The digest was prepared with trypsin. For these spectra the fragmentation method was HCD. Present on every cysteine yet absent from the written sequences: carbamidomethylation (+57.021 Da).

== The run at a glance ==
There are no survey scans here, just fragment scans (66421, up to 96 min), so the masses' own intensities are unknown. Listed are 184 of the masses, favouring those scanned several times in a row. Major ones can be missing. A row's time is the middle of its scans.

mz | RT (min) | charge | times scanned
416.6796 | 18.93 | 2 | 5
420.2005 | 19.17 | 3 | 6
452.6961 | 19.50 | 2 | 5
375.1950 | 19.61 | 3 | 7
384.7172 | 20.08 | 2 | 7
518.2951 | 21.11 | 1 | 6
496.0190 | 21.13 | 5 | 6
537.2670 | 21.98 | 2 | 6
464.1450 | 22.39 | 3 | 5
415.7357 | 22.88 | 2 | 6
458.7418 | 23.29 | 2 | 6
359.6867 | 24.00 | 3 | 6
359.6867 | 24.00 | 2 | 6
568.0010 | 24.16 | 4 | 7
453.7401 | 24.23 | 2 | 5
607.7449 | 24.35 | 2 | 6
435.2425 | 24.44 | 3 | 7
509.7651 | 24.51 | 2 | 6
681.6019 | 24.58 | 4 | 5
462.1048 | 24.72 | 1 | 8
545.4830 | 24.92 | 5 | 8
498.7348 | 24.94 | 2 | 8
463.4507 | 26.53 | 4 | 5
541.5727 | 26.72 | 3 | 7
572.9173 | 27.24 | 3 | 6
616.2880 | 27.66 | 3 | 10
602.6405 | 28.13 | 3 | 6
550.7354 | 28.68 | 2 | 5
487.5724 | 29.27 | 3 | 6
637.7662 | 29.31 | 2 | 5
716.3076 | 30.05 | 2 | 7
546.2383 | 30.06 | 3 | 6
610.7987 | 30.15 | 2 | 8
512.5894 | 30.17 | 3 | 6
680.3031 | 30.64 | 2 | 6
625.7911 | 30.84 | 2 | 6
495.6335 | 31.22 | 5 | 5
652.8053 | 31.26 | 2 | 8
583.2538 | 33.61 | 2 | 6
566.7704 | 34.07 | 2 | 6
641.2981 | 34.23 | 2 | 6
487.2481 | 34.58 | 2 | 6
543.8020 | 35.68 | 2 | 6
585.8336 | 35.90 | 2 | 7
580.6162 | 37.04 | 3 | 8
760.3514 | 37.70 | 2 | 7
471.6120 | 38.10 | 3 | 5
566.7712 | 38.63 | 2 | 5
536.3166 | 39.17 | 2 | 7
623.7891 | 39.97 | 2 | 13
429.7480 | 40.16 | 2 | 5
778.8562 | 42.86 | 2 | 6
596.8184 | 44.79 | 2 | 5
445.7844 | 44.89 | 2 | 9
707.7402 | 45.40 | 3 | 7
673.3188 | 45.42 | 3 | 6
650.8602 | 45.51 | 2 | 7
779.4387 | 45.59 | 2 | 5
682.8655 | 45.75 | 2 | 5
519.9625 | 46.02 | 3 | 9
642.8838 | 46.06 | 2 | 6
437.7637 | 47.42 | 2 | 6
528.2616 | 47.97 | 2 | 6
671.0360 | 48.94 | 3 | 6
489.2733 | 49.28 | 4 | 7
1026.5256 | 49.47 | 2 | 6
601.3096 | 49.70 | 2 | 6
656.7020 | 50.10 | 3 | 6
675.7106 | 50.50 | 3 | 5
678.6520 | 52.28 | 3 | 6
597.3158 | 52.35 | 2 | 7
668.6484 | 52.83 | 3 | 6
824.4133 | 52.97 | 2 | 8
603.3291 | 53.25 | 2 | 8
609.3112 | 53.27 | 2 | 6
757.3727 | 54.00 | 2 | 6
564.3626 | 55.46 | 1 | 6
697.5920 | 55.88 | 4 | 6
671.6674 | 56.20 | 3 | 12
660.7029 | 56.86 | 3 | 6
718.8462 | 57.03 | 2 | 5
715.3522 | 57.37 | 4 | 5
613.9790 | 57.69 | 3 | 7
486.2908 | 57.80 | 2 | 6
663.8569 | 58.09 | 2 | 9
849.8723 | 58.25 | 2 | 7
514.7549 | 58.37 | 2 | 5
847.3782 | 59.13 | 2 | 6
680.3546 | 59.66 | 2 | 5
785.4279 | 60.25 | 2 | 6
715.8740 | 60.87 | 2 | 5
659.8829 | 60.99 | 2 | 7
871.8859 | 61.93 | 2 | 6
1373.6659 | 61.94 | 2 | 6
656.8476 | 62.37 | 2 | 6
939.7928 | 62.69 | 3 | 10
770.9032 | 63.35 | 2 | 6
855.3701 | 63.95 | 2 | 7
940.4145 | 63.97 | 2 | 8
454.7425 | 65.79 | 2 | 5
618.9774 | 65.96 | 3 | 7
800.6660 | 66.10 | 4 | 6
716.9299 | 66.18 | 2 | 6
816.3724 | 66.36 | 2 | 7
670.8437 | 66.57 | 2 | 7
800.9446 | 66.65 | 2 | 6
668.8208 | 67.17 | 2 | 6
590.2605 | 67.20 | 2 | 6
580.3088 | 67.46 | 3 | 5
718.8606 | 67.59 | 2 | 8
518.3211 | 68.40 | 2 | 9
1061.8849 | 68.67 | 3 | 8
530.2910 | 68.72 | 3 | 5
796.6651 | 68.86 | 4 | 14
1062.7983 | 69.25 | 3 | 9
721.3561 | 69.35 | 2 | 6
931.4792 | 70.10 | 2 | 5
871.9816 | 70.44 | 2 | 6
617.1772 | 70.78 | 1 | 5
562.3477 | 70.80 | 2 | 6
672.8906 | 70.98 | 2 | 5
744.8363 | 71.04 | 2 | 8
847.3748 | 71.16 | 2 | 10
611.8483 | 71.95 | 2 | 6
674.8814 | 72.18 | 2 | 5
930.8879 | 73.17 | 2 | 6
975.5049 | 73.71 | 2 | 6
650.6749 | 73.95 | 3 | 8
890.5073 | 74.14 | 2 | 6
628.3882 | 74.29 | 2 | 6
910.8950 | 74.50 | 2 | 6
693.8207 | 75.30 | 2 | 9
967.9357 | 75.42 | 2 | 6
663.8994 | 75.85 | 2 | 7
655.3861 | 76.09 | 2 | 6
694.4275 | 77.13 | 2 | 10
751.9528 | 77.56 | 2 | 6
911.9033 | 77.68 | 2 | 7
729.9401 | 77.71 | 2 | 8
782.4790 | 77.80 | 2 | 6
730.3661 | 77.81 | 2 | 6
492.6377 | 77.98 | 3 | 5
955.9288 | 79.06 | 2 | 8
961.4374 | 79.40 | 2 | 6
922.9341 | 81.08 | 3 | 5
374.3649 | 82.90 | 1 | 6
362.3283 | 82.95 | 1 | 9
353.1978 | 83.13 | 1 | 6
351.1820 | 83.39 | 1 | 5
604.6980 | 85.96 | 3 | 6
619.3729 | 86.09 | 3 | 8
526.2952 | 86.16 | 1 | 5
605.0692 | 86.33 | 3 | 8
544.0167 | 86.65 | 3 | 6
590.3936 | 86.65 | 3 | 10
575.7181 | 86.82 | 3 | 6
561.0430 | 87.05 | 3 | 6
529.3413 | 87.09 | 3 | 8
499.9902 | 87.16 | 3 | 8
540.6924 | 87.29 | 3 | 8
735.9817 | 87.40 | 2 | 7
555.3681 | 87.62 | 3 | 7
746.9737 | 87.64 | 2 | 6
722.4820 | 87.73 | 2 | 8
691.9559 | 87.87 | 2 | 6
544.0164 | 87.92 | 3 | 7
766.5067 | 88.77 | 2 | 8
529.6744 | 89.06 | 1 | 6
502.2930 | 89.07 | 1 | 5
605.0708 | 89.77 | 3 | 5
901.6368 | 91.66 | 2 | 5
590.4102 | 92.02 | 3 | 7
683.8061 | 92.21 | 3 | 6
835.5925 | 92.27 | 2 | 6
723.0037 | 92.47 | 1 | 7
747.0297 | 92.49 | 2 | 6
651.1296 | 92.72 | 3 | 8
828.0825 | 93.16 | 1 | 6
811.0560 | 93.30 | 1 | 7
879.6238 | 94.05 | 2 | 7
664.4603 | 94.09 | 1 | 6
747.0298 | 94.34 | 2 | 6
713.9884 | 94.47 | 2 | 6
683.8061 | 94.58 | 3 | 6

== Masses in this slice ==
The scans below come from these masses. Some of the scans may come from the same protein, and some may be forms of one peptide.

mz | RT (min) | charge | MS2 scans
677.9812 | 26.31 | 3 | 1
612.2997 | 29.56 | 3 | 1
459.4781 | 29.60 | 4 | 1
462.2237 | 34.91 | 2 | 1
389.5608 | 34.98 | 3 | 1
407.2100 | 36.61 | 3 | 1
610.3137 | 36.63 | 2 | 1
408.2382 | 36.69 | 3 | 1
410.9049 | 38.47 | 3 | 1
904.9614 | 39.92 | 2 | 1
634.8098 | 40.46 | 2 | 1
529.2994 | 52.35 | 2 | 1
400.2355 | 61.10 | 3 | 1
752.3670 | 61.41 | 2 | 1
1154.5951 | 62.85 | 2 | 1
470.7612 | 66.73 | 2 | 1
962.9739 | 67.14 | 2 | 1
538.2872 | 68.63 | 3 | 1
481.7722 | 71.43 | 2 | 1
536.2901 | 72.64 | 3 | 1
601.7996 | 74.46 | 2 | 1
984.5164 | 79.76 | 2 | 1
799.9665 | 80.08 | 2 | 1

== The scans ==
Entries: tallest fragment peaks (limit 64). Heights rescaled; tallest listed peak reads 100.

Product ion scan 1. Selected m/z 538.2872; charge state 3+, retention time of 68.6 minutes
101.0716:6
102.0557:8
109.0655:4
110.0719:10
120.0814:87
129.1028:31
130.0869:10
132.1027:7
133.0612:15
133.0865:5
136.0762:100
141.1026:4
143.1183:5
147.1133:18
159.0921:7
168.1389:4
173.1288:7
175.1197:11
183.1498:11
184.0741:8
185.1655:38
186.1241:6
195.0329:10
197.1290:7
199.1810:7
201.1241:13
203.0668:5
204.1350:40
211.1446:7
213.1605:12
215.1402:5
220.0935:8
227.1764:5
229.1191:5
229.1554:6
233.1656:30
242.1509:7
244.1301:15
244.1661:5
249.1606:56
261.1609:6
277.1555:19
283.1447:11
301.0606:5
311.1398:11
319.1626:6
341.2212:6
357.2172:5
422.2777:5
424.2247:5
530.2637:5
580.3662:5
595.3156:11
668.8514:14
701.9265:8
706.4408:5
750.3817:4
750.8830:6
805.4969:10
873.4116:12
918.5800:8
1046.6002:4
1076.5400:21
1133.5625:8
Peak identities:
- imm E, 102.0557
- imm F, 120.0814
- y1-H2O, 129.1028
- y1-NH3, 130.0869
- imm Y, 136.0762
- y1, 147.1133
- LP-CO internal, 183.1498
- y2-H2O, 186.1241
- LD-CO internal, 201.1241
- y2, 204.1350
- LP internal, 211.1446
- LD internal, 229.1191
- FL-CO internal, 233.1656
- a2, 249.1606
- FL internal, 261.1609
- b2, 277.1555
- YF-CO internal, 283.1447
- YF internal, 311.1398
- y3, 319.1626
- b3, 424.2247
- y9-NH3^2, 530.2637
- y10^2, 595.3156
- y11^2, 668.8514
- y12^2, 750.3817
- y12^2 isotope, 750.8830
- y9, 1076.5400
Call: LYFLPDRFELDGK
Reliability: 99%
Another precursor seems to contribute: VISGVLQLGNIVFKK/3 at m/z 539.01, with b2 213.1605, b4 357.2172, y3 422.2777, y7 805.4969, y8 918.5800

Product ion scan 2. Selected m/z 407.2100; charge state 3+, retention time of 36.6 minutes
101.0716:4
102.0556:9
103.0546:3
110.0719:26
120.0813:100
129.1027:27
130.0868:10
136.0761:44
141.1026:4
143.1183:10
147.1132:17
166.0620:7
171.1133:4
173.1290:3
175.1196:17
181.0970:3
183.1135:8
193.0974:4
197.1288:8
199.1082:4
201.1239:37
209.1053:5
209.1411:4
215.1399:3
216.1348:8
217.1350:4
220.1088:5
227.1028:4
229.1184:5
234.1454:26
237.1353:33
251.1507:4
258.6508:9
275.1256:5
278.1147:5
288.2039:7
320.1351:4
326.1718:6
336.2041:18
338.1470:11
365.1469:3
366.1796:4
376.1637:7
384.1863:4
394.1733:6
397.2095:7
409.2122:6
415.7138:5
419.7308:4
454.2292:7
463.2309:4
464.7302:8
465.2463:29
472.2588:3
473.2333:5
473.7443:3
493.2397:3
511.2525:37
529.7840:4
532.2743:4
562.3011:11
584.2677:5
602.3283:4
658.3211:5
Peak identities:
- imm E, 102.0556
- imm H, 110.0719
- imm F, 120.0813
- y1-H2O, 129.1027
- y1-NH3, 130.0868
- imm Y, 136.0761
- y1, 147.1132
- y3^2, 199.1082
- VE-CO internal, 201.1239
- a2, 209.1411
- y2-H2O, 216.1348
- EP internal, 227.1028
- VE internal, 229.1184
- y2, 234.1454
- b2, 237.1353
- GGY internal, 278.1147
- VEP internal, 326.1718
- b3, 336.2041
- GGYS internal, 365.1469
- HVE internal, 366.1796
- y3, 397.2095
- y4, 454.2292
- HVEP internal, 463.2309
- b4, 465.2463
- y5-H2O, 493.2397
- y5, 511.2525
- b5, 562.3011
- y6, 658.3211
Call: VHVEPFGGYSK
Reliability: 99%

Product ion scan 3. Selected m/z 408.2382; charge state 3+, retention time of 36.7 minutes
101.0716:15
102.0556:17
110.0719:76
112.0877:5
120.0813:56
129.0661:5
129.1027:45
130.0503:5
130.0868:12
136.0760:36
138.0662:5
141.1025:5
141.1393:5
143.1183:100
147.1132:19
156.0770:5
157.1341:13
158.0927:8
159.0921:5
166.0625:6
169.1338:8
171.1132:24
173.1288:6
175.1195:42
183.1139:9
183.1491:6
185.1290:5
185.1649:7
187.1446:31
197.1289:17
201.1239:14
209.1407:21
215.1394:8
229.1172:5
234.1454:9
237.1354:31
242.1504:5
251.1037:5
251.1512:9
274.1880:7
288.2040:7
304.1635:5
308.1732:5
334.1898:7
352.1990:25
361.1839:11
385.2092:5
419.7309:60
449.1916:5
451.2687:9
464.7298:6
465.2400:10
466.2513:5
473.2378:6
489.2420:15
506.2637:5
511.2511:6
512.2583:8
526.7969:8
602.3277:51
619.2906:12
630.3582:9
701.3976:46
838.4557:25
Peak identities:
- imm Q, 101.0716
- imm E, 102.0556
- imm H, 110.0719
- imm R-NH3, 112.0877
- a2, 143.1183
- y1-NH3, 158.0927
- b2, 171.1132
- VT-CO internal, 173.1288
- y1, 175.1195
- VT-H2O internal, 183.1139
- TI-CO internal, 187.1446
- TI-H2O internal, 197.1289
- VT internal, 201.1239
- HV-CO internal, 209.1407
- TI internal, 215.1394
- HV internal, 237.1354
- LQ internal, 242.1504
- IH internal, 251.1512
- y2, 304.1635
- TIH-H2O internal, 334.1898
- TIH internal, 352.1990
- y3, 361.1839
- y7^2, 419.7309
- b9-H2O^2, 451.2687
- y4, 489.2420
- y9^2, 526.7969
- y5, 602.3277
- y6, 701.3976
- y7, 838.4557
Call: AVTIHVLQGER
Reliability: 99%

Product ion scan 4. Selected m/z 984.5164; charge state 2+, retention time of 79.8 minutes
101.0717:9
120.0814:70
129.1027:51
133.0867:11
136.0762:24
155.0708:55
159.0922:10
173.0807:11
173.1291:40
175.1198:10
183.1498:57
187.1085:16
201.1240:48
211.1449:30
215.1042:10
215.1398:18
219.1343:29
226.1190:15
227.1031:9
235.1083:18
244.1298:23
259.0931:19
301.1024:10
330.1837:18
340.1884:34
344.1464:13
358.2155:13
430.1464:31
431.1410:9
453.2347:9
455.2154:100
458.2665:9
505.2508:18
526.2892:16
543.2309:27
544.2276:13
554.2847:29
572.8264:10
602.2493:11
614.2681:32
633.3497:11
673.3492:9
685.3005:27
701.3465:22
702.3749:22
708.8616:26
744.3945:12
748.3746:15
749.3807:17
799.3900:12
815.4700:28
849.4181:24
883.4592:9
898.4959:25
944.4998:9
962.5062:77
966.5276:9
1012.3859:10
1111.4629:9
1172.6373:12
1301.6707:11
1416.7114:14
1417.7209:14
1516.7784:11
Peak identities:
- imm F, 120.0814
- y2-H2O, 201.1240
- b2, 215.1398
- y2, 219.1343
- PIE internal, 340.1884
- EDV internal, 344.1464
- PFL internal, 358.2155
- y4, 453.2347
- PIED internal, 455.2154
- b4, 458.2665
- PFLM(ox) internal, 505.2508
- PIEDV internal, 554.2847
- b6, 702.3749
- b12^2, 708.8616
- b13-H2O^2, 749.3807
- b7, 815.4700
- b8-H2O, 944.4998
- b8, 962.5062
- b10, 1172.6373
- b11, 1301.6707
- b12, 1416.7114
- b12 isotope, 1417.7209
Call: LTDKPFLM(ox)PIEDVFSIS
Reliability: 99%

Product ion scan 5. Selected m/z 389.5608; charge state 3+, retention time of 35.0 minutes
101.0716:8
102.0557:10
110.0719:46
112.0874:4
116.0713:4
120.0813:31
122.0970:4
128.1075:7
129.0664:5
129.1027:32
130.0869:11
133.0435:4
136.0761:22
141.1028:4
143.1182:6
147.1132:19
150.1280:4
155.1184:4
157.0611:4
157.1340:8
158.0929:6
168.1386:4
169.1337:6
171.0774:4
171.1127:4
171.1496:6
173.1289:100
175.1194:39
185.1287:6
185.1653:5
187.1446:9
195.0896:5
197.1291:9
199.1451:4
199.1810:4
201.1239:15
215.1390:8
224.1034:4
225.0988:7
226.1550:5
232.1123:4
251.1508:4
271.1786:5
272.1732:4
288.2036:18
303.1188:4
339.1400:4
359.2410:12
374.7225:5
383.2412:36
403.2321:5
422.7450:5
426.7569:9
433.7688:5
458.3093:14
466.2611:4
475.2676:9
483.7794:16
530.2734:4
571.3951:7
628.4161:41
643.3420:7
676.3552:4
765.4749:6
Peak identities:
- imm H, 110.0719
- imm R-NH3, 112.0874
- GI-CO internal, 143.1182
- AI-CO internal, 157.1340
- y1-NH3, 158.0929
- GI internal, 171.1127
- a2, 173.1289
- y1, 175.1194
- AI internal, 185.1287
- HG internal, 195.0896
- b2, 201.1239
- SH internal, 225.0988
- y2-NH3, 271.1786
- y2, 288.2036
- NSH internal, 339.1400
- y3, 359.2410
- y7^2, 383.2412
- y8^2, 426.7569
- y4, 458.3093
- y9-NH3^2, 475.2676
- y9^2, 483.7794
- y5, 571.3951
- y6, 628.4161
- y7, 765.4749
Call: SLNSHGIVAIR
Reliability: 99%

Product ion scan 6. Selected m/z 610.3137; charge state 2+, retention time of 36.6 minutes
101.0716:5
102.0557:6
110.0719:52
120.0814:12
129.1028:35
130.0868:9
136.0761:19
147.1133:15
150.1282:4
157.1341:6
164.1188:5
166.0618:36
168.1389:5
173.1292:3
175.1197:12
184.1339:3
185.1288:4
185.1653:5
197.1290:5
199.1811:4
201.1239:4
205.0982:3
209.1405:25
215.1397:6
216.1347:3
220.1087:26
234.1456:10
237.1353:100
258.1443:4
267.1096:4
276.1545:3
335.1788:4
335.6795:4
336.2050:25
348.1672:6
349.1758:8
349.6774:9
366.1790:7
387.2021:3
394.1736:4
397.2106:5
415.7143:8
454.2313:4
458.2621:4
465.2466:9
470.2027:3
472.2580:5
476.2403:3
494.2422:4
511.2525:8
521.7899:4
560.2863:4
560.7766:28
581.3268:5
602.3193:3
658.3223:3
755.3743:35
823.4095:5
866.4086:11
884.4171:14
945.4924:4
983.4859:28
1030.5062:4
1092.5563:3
Same neutral mass as scan 2, at another charge and at about the same time. Recurring here: that scan's b3, b4, y1, y2, y3, y4, y5 and y6.
Peak identities:
- imm E, 102.0557
- imm H, 110.0719
- imm F, 120.0814
- y1-H2O, 129.1028
- y1-NH3, 130.0868
- imm Y, 136.0761
- y1, 147.1133
- FG internal, 205.0982
- a2, 209.1405
- y2-H2O, 216.1347
- y2, 234.1456
- b2, 237.1353
- b3, 336.2050
- HVE-H2O internal, 348.1672
- HVE internal, 366.1790
- y3, 397.2106
- y4, 454.2313
- b4, 465.2466
- y5, 511.2525
- y10^2, 560.7766
- y6, 658.3223
- y7, 755.3743
- b8, 823.4095
- y8-H2O, 866.4086
- y8, 884.4171
- y9, 983.4859
Call: VHVEPFGGYSK
Reliability: 99%

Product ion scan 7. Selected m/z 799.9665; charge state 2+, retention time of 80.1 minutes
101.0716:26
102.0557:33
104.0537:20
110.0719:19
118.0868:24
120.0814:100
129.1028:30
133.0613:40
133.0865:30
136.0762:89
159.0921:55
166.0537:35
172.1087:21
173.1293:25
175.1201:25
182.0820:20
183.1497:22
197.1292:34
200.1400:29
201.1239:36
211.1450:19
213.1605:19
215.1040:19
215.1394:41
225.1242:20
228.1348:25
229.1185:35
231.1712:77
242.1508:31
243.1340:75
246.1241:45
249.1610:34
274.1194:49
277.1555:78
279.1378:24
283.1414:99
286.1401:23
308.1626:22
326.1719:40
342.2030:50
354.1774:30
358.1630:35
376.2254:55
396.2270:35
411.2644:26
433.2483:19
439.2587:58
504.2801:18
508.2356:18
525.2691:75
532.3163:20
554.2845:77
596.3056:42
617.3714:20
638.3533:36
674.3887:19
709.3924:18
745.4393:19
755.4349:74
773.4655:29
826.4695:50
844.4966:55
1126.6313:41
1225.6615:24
Peak identities:
- imm Q, 101.0716
- imm E, 102.0557
- y1, 118.0868
- imm Y, 136.0762
- y2-H2O, 213.1605
- GVA internal, 228.1348
- y2, 231.1712
- a2, 249.1610
- b2, 277.1555
- PGQ internal, 283.1414
- y3-H2O, 342.2030
- APGQ internal, 354.1774
- b3, 376.2254
- PGQL internal, 396.2270
- PGQLE internal, 525.2691
- b5, 617.3714
- PGQLEL internal, 638.3533
- b6, 674.3887
- y7, 755.4349
- b7, 773.4655
- y8, 826.4695
- b8, 844.4966
- b11, 1126.6313
Call: YLVLQGVAPGQLELV
Reliability: 99%

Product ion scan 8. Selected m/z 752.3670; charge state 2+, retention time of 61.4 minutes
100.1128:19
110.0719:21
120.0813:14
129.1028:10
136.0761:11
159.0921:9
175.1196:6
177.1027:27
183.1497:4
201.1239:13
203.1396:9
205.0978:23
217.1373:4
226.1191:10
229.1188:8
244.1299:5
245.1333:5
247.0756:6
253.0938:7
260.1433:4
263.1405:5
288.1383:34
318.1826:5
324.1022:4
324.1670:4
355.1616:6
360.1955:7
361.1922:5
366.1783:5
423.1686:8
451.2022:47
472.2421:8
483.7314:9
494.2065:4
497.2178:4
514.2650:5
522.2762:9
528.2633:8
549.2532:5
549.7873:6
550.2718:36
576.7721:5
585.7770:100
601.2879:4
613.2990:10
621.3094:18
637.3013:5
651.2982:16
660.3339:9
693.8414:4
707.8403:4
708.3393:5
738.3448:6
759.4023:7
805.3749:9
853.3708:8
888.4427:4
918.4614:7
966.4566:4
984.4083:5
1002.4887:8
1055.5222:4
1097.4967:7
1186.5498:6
Peak identities:
- imm W, 159.0921
- y1, 175.1196
- a2, 201.1239
- b2, 229.1188
- y10-H2O^2, 585.7770
- y6, 660.3339
- y7, 759.4023
- y8, 888.4427
- y9, 1002.4887
Call: DISWNEVGEEAVR
Reliability: 90%

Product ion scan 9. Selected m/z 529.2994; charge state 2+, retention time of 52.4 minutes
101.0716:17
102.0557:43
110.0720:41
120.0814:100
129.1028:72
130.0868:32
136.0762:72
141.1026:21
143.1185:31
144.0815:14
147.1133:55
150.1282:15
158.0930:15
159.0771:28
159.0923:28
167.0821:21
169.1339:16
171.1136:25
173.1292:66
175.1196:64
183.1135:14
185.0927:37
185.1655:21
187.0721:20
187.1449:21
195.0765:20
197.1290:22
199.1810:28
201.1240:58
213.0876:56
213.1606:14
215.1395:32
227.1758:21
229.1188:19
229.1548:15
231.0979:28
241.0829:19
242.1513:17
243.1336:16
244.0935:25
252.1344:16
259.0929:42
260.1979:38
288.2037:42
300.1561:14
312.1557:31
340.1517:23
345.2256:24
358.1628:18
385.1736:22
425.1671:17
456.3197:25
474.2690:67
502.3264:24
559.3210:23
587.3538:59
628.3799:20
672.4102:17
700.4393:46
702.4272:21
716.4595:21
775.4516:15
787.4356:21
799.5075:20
Peak identities:
- a1, 102.0557
- y1-NH3, 158.0930
- y1, 175.1196
- a2, 231.0979
- b2-H2O, 241.0829
- b2, 259.0929
- y2, 288.2037
- LGE internal, 300.1561
- b3-H2O, 340.1517
- b3, 358.1628
- y4, 474.2690
- y5, 587.3538
- y6, 700.4393
- y7, 799.5075
Call: EEVLLGEIR
Reliability: 99%

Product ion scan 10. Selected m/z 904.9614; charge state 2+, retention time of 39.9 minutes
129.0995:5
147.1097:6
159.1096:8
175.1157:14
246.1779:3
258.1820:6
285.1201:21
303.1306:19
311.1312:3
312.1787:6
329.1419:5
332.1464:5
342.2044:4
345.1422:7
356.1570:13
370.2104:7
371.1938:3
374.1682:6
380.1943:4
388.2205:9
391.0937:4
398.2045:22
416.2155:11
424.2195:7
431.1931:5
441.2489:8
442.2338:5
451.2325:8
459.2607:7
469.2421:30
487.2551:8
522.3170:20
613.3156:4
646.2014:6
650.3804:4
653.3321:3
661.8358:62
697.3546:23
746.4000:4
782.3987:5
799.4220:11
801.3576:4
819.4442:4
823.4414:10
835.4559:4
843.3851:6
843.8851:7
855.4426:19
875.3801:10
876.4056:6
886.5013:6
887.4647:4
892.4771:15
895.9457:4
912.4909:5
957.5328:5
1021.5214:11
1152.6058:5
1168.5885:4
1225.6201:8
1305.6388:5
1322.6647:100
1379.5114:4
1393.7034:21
Peak identities:
- b4-H2O, 285.1201
- b4, 303.1306
- y2, 312.1787
- a5, 388.2205
- b5-H2O, 398.2045
- b5, 416.2155
- PGFE internal, 431.1931
- a6, 459.2607
- b6-H2O, 469.2421
- b6, 487.2551
- y4, 522.3170
- y11^2, 613.3156
- y5, 650.3804
- y12^2, 661.8358
- y13^2, 697.3546
- y7, 835.4559
- y8, 892.4771
- precursor-H2O^2, 895.9457
- y9, 1021.5214
- y10, 1168.5885
- y11, 1225.6201
- y12-NH3, 1305.6388
- y12, 1322.6647
- y13, 1393.7034
Call: SGGTIAPGFEGGQQPLHR
Reliability: 99%

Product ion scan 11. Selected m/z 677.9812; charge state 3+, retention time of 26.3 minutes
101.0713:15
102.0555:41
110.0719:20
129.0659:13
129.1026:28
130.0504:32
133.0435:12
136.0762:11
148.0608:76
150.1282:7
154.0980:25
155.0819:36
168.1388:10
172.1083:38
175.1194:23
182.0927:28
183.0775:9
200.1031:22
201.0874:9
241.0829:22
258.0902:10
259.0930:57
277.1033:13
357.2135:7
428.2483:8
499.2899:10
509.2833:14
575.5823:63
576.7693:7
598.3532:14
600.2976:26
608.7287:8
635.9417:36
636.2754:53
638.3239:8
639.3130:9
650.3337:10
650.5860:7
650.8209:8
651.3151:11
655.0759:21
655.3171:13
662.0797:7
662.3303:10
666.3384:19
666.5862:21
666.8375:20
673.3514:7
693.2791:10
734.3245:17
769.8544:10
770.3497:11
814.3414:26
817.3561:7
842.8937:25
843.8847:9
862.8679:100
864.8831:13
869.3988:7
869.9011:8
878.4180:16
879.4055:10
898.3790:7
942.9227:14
Peak identities:
- imm E, 102.0555
- imm H, 110.0719
- y1-H2O, 130.0504
- y1, 148.0608
- AGA internal, 200.1031
- y2-H2O, 259.0930
- y2, 277.1033
- b3, 357.2135
- b4, 428.2483
- b5, 499.2899
- b6, 598.3532
- b16-H2O^2, 769.8544
- b16-NH3^2, 770.3497
- b18^2, 842.8937
- b19-H2O^2, 869.3988
- b19-NH3^2, 869.9011
- b19^2, 878.4180
- b20^2, 942.9227
Call: KEVAAVEGSDTGSHSTAGAEE
Reliability: 90%

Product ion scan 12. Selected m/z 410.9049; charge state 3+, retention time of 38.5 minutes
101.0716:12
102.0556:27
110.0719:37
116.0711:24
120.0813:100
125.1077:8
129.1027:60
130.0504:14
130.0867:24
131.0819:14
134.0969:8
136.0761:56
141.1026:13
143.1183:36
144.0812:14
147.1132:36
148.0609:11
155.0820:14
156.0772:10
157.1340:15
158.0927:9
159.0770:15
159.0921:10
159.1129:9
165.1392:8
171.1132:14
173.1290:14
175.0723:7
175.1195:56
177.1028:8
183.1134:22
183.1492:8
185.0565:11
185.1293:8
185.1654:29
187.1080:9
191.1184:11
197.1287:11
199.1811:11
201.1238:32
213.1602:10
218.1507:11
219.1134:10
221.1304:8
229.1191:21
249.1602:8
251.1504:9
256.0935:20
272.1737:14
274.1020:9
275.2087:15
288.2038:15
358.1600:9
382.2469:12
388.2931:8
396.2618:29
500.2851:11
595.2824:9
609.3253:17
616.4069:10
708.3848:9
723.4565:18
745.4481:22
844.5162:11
Peak identities:
- imm E, 102.0556
- y1-H2O, 129.1027
- y1-NH3, 130.0867
- y1, 147.1132
- a2, 201.1238
- b2, 229.1191
- y2, 275.2087
- y3, 388.2931
- y5, 616.4069
- y6, 745.4481
- y7, 844.5162
Call: LDSAVEEVIKK
Reliability: 99%

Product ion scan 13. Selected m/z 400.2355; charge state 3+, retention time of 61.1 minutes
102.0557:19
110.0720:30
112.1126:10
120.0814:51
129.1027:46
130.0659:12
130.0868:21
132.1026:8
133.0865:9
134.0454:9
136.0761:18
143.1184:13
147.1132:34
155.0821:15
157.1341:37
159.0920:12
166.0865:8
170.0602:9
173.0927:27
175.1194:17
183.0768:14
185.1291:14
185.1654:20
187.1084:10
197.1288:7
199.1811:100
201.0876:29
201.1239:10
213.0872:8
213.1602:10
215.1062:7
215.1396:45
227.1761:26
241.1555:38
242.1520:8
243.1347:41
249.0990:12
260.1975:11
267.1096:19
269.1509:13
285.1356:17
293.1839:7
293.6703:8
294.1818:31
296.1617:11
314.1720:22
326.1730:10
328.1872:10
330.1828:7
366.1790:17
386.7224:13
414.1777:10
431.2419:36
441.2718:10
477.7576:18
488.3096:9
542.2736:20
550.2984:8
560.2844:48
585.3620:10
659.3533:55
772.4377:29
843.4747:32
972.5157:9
Peak identities:
- y1-H2O, 129.1027
- y1-NH3, 130.0868
- y1, 147.1132
- a2, 157.1341
- imm W, 159.0920
- b2, 185.1291
- y2, 260.1975
- y5^2, 293.1839
- y7^3, 296.1617
- y4, 488.3096
- y5, 585.3620
Call: ALKDWPDLLK
Reliability: 90%

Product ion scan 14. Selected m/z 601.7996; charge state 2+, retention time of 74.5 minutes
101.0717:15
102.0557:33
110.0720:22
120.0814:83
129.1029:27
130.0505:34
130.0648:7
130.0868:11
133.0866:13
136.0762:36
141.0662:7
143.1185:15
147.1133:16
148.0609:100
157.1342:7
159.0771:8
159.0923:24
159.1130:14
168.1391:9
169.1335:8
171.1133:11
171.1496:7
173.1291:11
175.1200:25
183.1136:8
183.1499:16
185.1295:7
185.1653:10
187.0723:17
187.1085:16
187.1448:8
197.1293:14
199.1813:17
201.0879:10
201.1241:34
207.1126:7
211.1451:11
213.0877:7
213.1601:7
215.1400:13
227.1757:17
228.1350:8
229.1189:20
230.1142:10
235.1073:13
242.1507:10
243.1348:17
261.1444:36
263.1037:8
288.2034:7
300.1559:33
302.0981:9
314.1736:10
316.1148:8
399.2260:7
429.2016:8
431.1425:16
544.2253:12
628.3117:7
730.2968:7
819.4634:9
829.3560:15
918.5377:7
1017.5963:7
Peak identities:
- imm E, 102.0557
- y1-H2O, 130.0505
- y1, 148.0609
- a2, 159.0771
- b2, 187.0723
- y2-H2O, 243.1348
- y2, 261.1444
- b3, 300.1559
- DDA internal, 302.0981
- AEL internal, 314.1736
- DAE internal, 316.1148
- b4, 399.2260
- DAEL internal, 429.2016
- DDAE internal, 431.1425
- b8, 829.3560
Call: ADLVDDAELLE
Reliability: 99%

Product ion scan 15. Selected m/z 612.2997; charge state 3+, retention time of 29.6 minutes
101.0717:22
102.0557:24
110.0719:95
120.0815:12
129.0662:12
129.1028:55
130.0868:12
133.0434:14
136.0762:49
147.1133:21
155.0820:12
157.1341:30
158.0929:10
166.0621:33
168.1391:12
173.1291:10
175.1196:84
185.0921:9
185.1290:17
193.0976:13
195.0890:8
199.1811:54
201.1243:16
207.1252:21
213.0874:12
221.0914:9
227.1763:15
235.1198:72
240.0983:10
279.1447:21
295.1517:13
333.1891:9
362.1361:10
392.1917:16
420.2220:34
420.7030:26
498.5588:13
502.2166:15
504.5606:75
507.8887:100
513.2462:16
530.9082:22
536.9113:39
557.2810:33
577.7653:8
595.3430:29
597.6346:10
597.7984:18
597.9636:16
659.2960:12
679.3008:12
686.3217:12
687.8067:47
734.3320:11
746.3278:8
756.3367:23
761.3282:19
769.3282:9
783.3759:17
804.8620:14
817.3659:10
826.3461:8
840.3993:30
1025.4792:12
Peak identities:
- imm Q, 101.0717
- imm E, 102.0557
- imm H, 110.0719
- imm Y, 136.0762
- GP internal, 155.0820
- y1-NH3, 158.0929
- y1, 175.1196
- GY-CO internal, 193.0976
- HG internal, 195.0890
- a2, 199.1811
- PH-CO internal, 207.1252
- GY internal, 221.0914
- b2, 227.1763
- PH internal, 235.1198
- y5^2, 279.1447
- y3, 333.1891
- y7^2, 392.1917
- y4, 420.2220
- y8^2, 420.7030
- y14^3, 504.5606
- y10^2, 513.2462
- y15^3, 536.9113
- y5, 557.2810
- y11^2, 577.7653
- y12^2, 659.2960
- y13-NH3^2, 679.3008
- y6, 686.3217
- y13^2, 687.8067
- y14^2, 756.3367
- y7, 783.3759
- y15^2, 804.8620
- y8, 840.3993
- y10, 1025.4792
Call: LLPHGYEGQGPEHSSAR
Reliability: 99%

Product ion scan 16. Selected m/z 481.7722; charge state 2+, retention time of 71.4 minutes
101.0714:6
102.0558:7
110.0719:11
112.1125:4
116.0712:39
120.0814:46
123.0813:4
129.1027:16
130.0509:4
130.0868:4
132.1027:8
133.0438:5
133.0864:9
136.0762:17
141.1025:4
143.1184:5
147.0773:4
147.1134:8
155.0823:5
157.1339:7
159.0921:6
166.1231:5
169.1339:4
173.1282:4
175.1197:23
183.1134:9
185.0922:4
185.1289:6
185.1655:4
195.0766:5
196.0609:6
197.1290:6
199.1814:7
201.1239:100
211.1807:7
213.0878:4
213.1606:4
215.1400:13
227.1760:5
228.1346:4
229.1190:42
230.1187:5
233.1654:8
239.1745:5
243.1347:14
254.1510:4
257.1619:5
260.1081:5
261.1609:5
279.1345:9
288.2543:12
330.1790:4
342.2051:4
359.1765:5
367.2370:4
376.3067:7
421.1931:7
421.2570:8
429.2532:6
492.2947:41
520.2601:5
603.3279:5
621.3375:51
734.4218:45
Peak identities:
- imm E, 102.0558
- imm F, 120.0814
- y1, 175.1197
- LL-CO internal, 199.1814
- a2, 201.1239
- LE-CO internal, 215.1400
- LL internal, 227.1760
- b2, 229.1190
- LE internal, 243.1347
- y2-NH3, 257.1619
- b3, 342.2051
- y3, 421.2570
- y4, 492.2947
- y5-H2O, 603.3279
- y5, 621.3375
- y6, 734.4218
Call: DLLEAFVR
Reliability: 99%

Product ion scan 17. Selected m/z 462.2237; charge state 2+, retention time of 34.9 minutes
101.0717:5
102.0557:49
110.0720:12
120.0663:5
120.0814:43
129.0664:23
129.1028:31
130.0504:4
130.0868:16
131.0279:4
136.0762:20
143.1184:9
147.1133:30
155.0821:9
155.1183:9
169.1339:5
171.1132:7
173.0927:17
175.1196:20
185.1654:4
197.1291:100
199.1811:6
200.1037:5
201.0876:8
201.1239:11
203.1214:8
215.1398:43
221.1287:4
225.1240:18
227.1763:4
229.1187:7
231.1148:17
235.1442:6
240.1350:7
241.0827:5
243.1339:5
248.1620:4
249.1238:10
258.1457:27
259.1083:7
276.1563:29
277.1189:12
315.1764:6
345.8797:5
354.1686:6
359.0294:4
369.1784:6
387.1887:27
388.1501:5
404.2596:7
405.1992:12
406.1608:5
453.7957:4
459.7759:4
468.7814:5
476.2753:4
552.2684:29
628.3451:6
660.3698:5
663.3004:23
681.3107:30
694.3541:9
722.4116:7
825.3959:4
Peak identities:
- a1, 102.0557
- imm F, 120.0814
- y1-H2O, 129.1028
- y1-NH3, 130.0868
- y1, 147.1133
- a2, 215.1398
- b2-H2O, 225.1240
- b2, 243.1339
- EF-CO internal, 249.1238
- y2-H2O, 258.1457
- EF-H2O internal, 259.1083
- y2, 276.1563
- EF internal, 277.1189
- b3-H2O, 354.1686
- y3-H2O, 387.1887
- EFE-H2O internal, 388.1501
- y3, 405.1992
- EFE internal, 406.1608
- y4, 552.2684
- y5-H2O, 663.3004
- y5, 681.3107
Call: EIEFEEK
Reliability: 98%

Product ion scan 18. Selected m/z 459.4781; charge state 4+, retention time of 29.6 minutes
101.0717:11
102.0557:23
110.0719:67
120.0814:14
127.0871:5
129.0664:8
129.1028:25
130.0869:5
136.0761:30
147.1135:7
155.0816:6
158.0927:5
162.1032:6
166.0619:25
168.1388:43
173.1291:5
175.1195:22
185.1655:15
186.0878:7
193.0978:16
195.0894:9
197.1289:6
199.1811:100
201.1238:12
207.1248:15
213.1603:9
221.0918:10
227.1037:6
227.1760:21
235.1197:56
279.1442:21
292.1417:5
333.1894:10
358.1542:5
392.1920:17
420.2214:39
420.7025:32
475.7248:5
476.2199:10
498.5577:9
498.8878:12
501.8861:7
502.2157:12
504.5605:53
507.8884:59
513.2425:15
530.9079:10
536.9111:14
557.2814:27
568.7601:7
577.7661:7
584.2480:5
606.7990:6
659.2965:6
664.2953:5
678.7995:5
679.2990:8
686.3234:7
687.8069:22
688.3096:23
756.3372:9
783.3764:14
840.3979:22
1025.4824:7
Same neutral mass as scan 15, in a different charge state and at about the same time. Recurring here: scan 15's y10, y10^2, y11^2, y12^2, y13^2, y14^2, y14^3 and y15^3.
Peak identities:
- imm Q, 101.0717
- imm E, 102.0557
- imm H, 110.0719
- GP-CO internal, 127.0871
- imm Y, 136.0761
- GP internal, 155.0816
- y1-NH3, 158.0927
- y1, 175.1195
- GQ internal, 186.0878
- GY-CO internal, 193.0978
- HG internal, 195.0894
- a2, 199.1811
- PH-CO internal, 207.1248
- GY internal, 221.0918
- PE internal, 227.1037
- b2, 227.1760
- PH internal, 235.1197
- y5^2, 279.1442
- PHG internal, 292.1417
- y3, 333.1894
- HGY internal, 358.1542
- y7^2, 392.1920
- y4, 420.2214
- y8^2, 420.7025
- y9-H2O^2, 475.7248
- y9-NH3^2, 476.2199
- y14^3, 504.5605
- y10^2, 513.2425
- y15^3, 536.9111
- y5, 557.2814
- y11-H2O^2, 568.7601
- y11^2, 577.7661
- PHGYE internal, 584.2480
- y12^2, 659.2965
- y13-H2O^2, 678.7995
- y13-NH3^2, 679.2990
- y6, 686.3234
- y13^2, 687.8069
- y13^2 isotope, 688.3096
- y14^2, 756.3372
- y7, 783.3764
- y8, 840.3979
- y10, 1025.4824
Call: LLPHGYEGQGPEHSSAR
Reliability: 99%

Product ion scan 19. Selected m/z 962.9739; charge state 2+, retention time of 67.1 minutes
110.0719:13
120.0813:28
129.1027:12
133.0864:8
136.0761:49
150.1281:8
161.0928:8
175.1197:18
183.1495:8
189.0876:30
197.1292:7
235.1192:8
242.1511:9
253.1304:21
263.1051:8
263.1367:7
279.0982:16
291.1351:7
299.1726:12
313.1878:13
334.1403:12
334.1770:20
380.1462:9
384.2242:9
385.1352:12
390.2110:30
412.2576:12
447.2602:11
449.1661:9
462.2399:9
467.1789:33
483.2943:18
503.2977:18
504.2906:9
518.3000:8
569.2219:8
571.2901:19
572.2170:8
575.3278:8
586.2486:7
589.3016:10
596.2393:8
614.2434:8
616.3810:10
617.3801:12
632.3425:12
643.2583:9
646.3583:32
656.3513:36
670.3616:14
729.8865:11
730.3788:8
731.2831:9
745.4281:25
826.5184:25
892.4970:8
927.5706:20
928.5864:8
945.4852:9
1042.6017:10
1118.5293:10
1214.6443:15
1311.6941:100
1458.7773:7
Peak identities:
- imm F, 120.0813
- imm Y, 136.0761
- a2, 161.0928
- y1, 175.1197
- b2, 189.0876
- DF internal, 263.1051
- YD internal, 279.0982
- b3-H2O, 334.1403
- TYD internal, 380.1462
- PGDD internal, 385.1352
- y4, 390.2110
- b4-H2O, 449.1661
- b4, 467.1789
- y5, 503.2977
- b5-H2O, 596.2393
- b5, 614.2434
- y6, 616.3810
- y13^2, 656.3513
- y14^2, 729.8865
- y8, 826.5184
- y9, 927.5706
- y10, 1042.6017
- y12, 1214.6443
- y13, 1311.6941
- y14, 1458.7773
Call: STYDFPGDDTPIIIGSAR
Reliability: 99%

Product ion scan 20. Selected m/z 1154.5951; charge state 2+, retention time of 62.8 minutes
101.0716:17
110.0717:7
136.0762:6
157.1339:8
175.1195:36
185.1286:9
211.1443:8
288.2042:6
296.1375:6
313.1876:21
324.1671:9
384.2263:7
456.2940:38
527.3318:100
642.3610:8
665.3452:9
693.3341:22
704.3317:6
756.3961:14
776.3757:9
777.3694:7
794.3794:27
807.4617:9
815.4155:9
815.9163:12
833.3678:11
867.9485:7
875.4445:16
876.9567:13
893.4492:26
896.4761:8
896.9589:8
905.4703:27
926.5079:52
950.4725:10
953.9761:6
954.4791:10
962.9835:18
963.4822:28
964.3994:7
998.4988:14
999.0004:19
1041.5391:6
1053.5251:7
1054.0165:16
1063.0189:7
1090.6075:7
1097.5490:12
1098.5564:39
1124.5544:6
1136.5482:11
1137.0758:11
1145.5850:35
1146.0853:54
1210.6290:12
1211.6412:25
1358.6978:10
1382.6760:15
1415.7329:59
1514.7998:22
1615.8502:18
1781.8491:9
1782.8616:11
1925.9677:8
Peak identities:
- imm Q, 101.0716
- imm H, 110.0717
- a2, 157.1339
- y1, 175.1195
- b2, 185.1286
- y2, 288.2042
- GHT internal, 296.1375
- b3, 313.1876
- b4, 384.2263
- y4, 456.2940
- y5, 527.3318
- y6, 642.3610
- b7, 693.3341
- y7, 756.3961
- b8-H2O, 776.3757
- b8, 794.3794
- y17-H2O^2, 867.9485
- b9-H2O, 875.4445
- y17^2, 876.9567
- b9, 893.4492
- y18-NH3^2, 896.9589
- y18^2, 905.4703
- y9, 926.5079
- b10, 950.4725
- y19-H2O^2, 953.9761
- y19-H2O^2 isotope, 954.4791
- y19^2, 962.9835
- y19^2 isotope, 963.4822
- y20^2, 998.4988
- y20^2 isotope, 999.0004
- y10, 1041.5391
- y21-H2O^2, 1053.5251
- y21-NH3^2, 1054.0165
- b11, 1097.5490
- y11, 1098.5564
- precursor-H2O^2, 1145.5850
- precursor-NH3^2, 1146.0853
- b12, 1210.6290
- y12, 1211.6412
- b14, 1382.6760
- y14, 1415.7329
- y15, 1514.7998
- y16, 1615.8502
- b18, 1781.8491
- b18 isotope, 1782.8616
Call: ALQAN(deam)GHTVGFLGDGINDAPALR
Reliability: 99%

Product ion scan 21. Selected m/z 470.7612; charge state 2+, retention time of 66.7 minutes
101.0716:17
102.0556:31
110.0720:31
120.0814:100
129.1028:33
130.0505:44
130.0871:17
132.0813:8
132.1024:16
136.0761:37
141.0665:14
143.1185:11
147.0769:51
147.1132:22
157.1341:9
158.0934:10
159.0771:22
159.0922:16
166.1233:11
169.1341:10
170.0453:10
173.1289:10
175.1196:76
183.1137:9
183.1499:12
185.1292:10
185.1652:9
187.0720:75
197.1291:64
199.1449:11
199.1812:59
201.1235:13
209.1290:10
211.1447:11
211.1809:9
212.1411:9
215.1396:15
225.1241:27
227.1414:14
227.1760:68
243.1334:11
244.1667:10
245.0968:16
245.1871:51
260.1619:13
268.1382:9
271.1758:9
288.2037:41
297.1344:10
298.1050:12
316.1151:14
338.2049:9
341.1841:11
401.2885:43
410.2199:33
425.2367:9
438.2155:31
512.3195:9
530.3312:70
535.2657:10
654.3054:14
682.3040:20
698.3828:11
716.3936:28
Peak identities:
- imm Q, 101.0716
- imm E, 102.0556
- y1-NH3, 158.0934
- y1, 175.1196
- a2, 197.1291
- b2, 225.1241
- y2-NH3, 271.1758
- y2, 288.2037
- GEE-H2O internal, 298.1050
- GEE internal, 316.1151
- y3, 401.2885
- y4-H2O, 512.3195
- y4, 530.3312
- y6-H2O, 698.3828
- y6, 716.3936
Call: (pyro)-QLGEELLR
Reliability: 99%

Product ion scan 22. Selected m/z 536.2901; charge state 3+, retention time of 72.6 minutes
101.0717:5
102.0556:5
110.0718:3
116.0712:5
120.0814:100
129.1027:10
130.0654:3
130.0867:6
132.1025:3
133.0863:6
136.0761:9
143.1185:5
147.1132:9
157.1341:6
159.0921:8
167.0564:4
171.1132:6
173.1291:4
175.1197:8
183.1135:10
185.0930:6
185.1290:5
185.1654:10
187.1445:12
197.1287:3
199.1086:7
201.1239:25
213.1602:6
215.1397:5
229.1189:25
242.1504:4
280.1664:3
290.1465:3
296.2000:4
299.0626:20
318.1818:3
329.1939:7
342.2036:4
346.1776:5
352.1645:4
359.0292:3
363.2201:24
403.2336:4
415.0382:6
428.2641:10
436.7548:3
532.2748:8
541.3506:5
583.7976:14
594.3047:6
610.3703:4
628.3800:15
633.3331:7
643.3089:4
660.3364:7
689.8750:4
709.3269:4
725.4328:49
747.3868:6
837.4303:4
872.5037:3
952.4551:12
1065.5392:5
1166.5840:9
Peak identities:
- imm F, 120.0814
- y1-H2O, 129.1027
- y1-NH3, 130.0867
- y1, 147.1132
- imm W, 159.0921
- LV-CO internal, 185.1654
- TI-CO internal, 187.1445
- TI-H2O internal, 197.1287
- a2, 201.1239
- LV internal, 213.1602
- TI internal, 215.1397
- b2, 229.1189
- b3, 342.2036
- y10^2, 583.7976
- y5, 594.3047
- y11^2, 633.3331
- y12^2, 689.8750
- y6, 709.3269
- y13^2, 747.3868
- y7, 837.4303
- y8, 952.4551
- y9, 1065.5392
- y10, 1166.5840
Call: LDLVTIDKDFGGWK
Reliability: 99%

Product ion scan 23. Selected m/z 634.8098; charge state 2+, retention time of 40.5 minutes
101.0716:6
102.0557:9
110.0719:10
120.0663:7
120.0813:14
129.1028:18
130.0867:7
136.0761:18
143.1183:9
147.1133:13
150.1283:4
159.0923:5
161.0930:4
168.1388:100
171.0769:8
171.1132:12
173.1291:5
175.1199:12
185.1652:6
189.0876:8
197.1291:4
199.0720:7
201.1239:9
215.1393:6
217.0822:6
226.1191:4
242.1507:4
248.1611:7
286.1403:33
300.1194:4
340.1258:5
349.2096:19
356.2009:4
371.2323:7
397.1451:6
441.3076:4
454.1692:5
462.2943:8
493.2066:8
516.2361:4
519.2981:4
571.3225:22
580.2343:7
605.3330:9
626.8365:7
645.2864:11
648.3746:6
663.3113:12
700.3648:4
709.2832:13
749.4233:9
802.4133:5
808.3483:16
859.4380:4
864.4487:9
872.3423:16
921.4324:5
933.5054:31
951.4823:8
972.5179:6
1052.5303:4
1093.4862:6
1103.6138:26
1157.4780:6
Peak identities:
- a1, 102.0557
- y1-H2O, 129.1028
- y1-NH3, 130.0867
- y1, 147.1133
- imm W, 159.0923
- a2, 189.0876
- b2-H2O, 199.0720
- b2, 217.0822
- y2, 248.1611
- b3-H2O, 300.1194
- y3, 349.2096
- y4, 462.2943
- y5, 648.3746
- y6, 749.4233
- y7, 864.4487
- y8, 951.4823
- y9, 1052.5303
Call: ESTSDTWITTK
Reliability: 99%

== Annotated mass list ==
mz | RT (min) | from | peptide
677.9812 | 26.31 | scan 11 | KEVAAVEGSDTGSHSTAGAEE
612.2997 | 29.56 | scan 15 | LLPHGYEGQGPEHSSAR
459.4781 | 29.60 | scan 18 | LLPHGYEGQGPEHSSAR
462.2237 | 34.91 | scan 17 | EIEFEEK
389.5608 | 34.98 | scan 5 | SLNSHGIVAIR
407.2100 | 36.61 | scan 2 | VHVEPFGGYSK
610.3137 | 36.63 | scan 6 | VHVEPFGGYSK
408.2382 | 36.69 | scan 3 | AVTIHVLQGER
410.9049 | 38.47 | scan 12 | LDSAVEEVIKK
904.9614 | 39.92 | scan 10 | SGGTIAPGFEGGQQPLHR
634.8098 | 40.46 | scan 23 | ESTSDTWITTK
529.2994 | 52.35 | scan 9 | EEVLLGEIR
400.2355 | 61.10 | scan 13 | ALKDWPDLLK
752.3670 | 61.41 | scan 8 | DISWNEVGEEAVR
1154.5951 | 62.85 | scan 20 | ALQAN(deam)GHTVGFLGDGINDAPALR
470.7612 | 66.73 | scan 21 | (pyro)-QLGEELLR
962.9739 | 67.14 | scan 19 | STYDFPGDDTPIIIGSAR
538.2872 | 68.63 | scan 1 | LYFLPDRFELDGK
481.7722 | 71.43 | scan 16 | DLLEAFVR
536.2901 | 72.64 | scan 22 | LDLVTIDKDFGGWK
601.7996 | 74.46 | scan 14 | ADLVDDAELLE
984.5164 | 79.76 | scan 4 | LTDKPFLM(ox)PIEDVFSIS
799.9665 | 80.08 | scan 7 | YLVLQGVAPGQLELV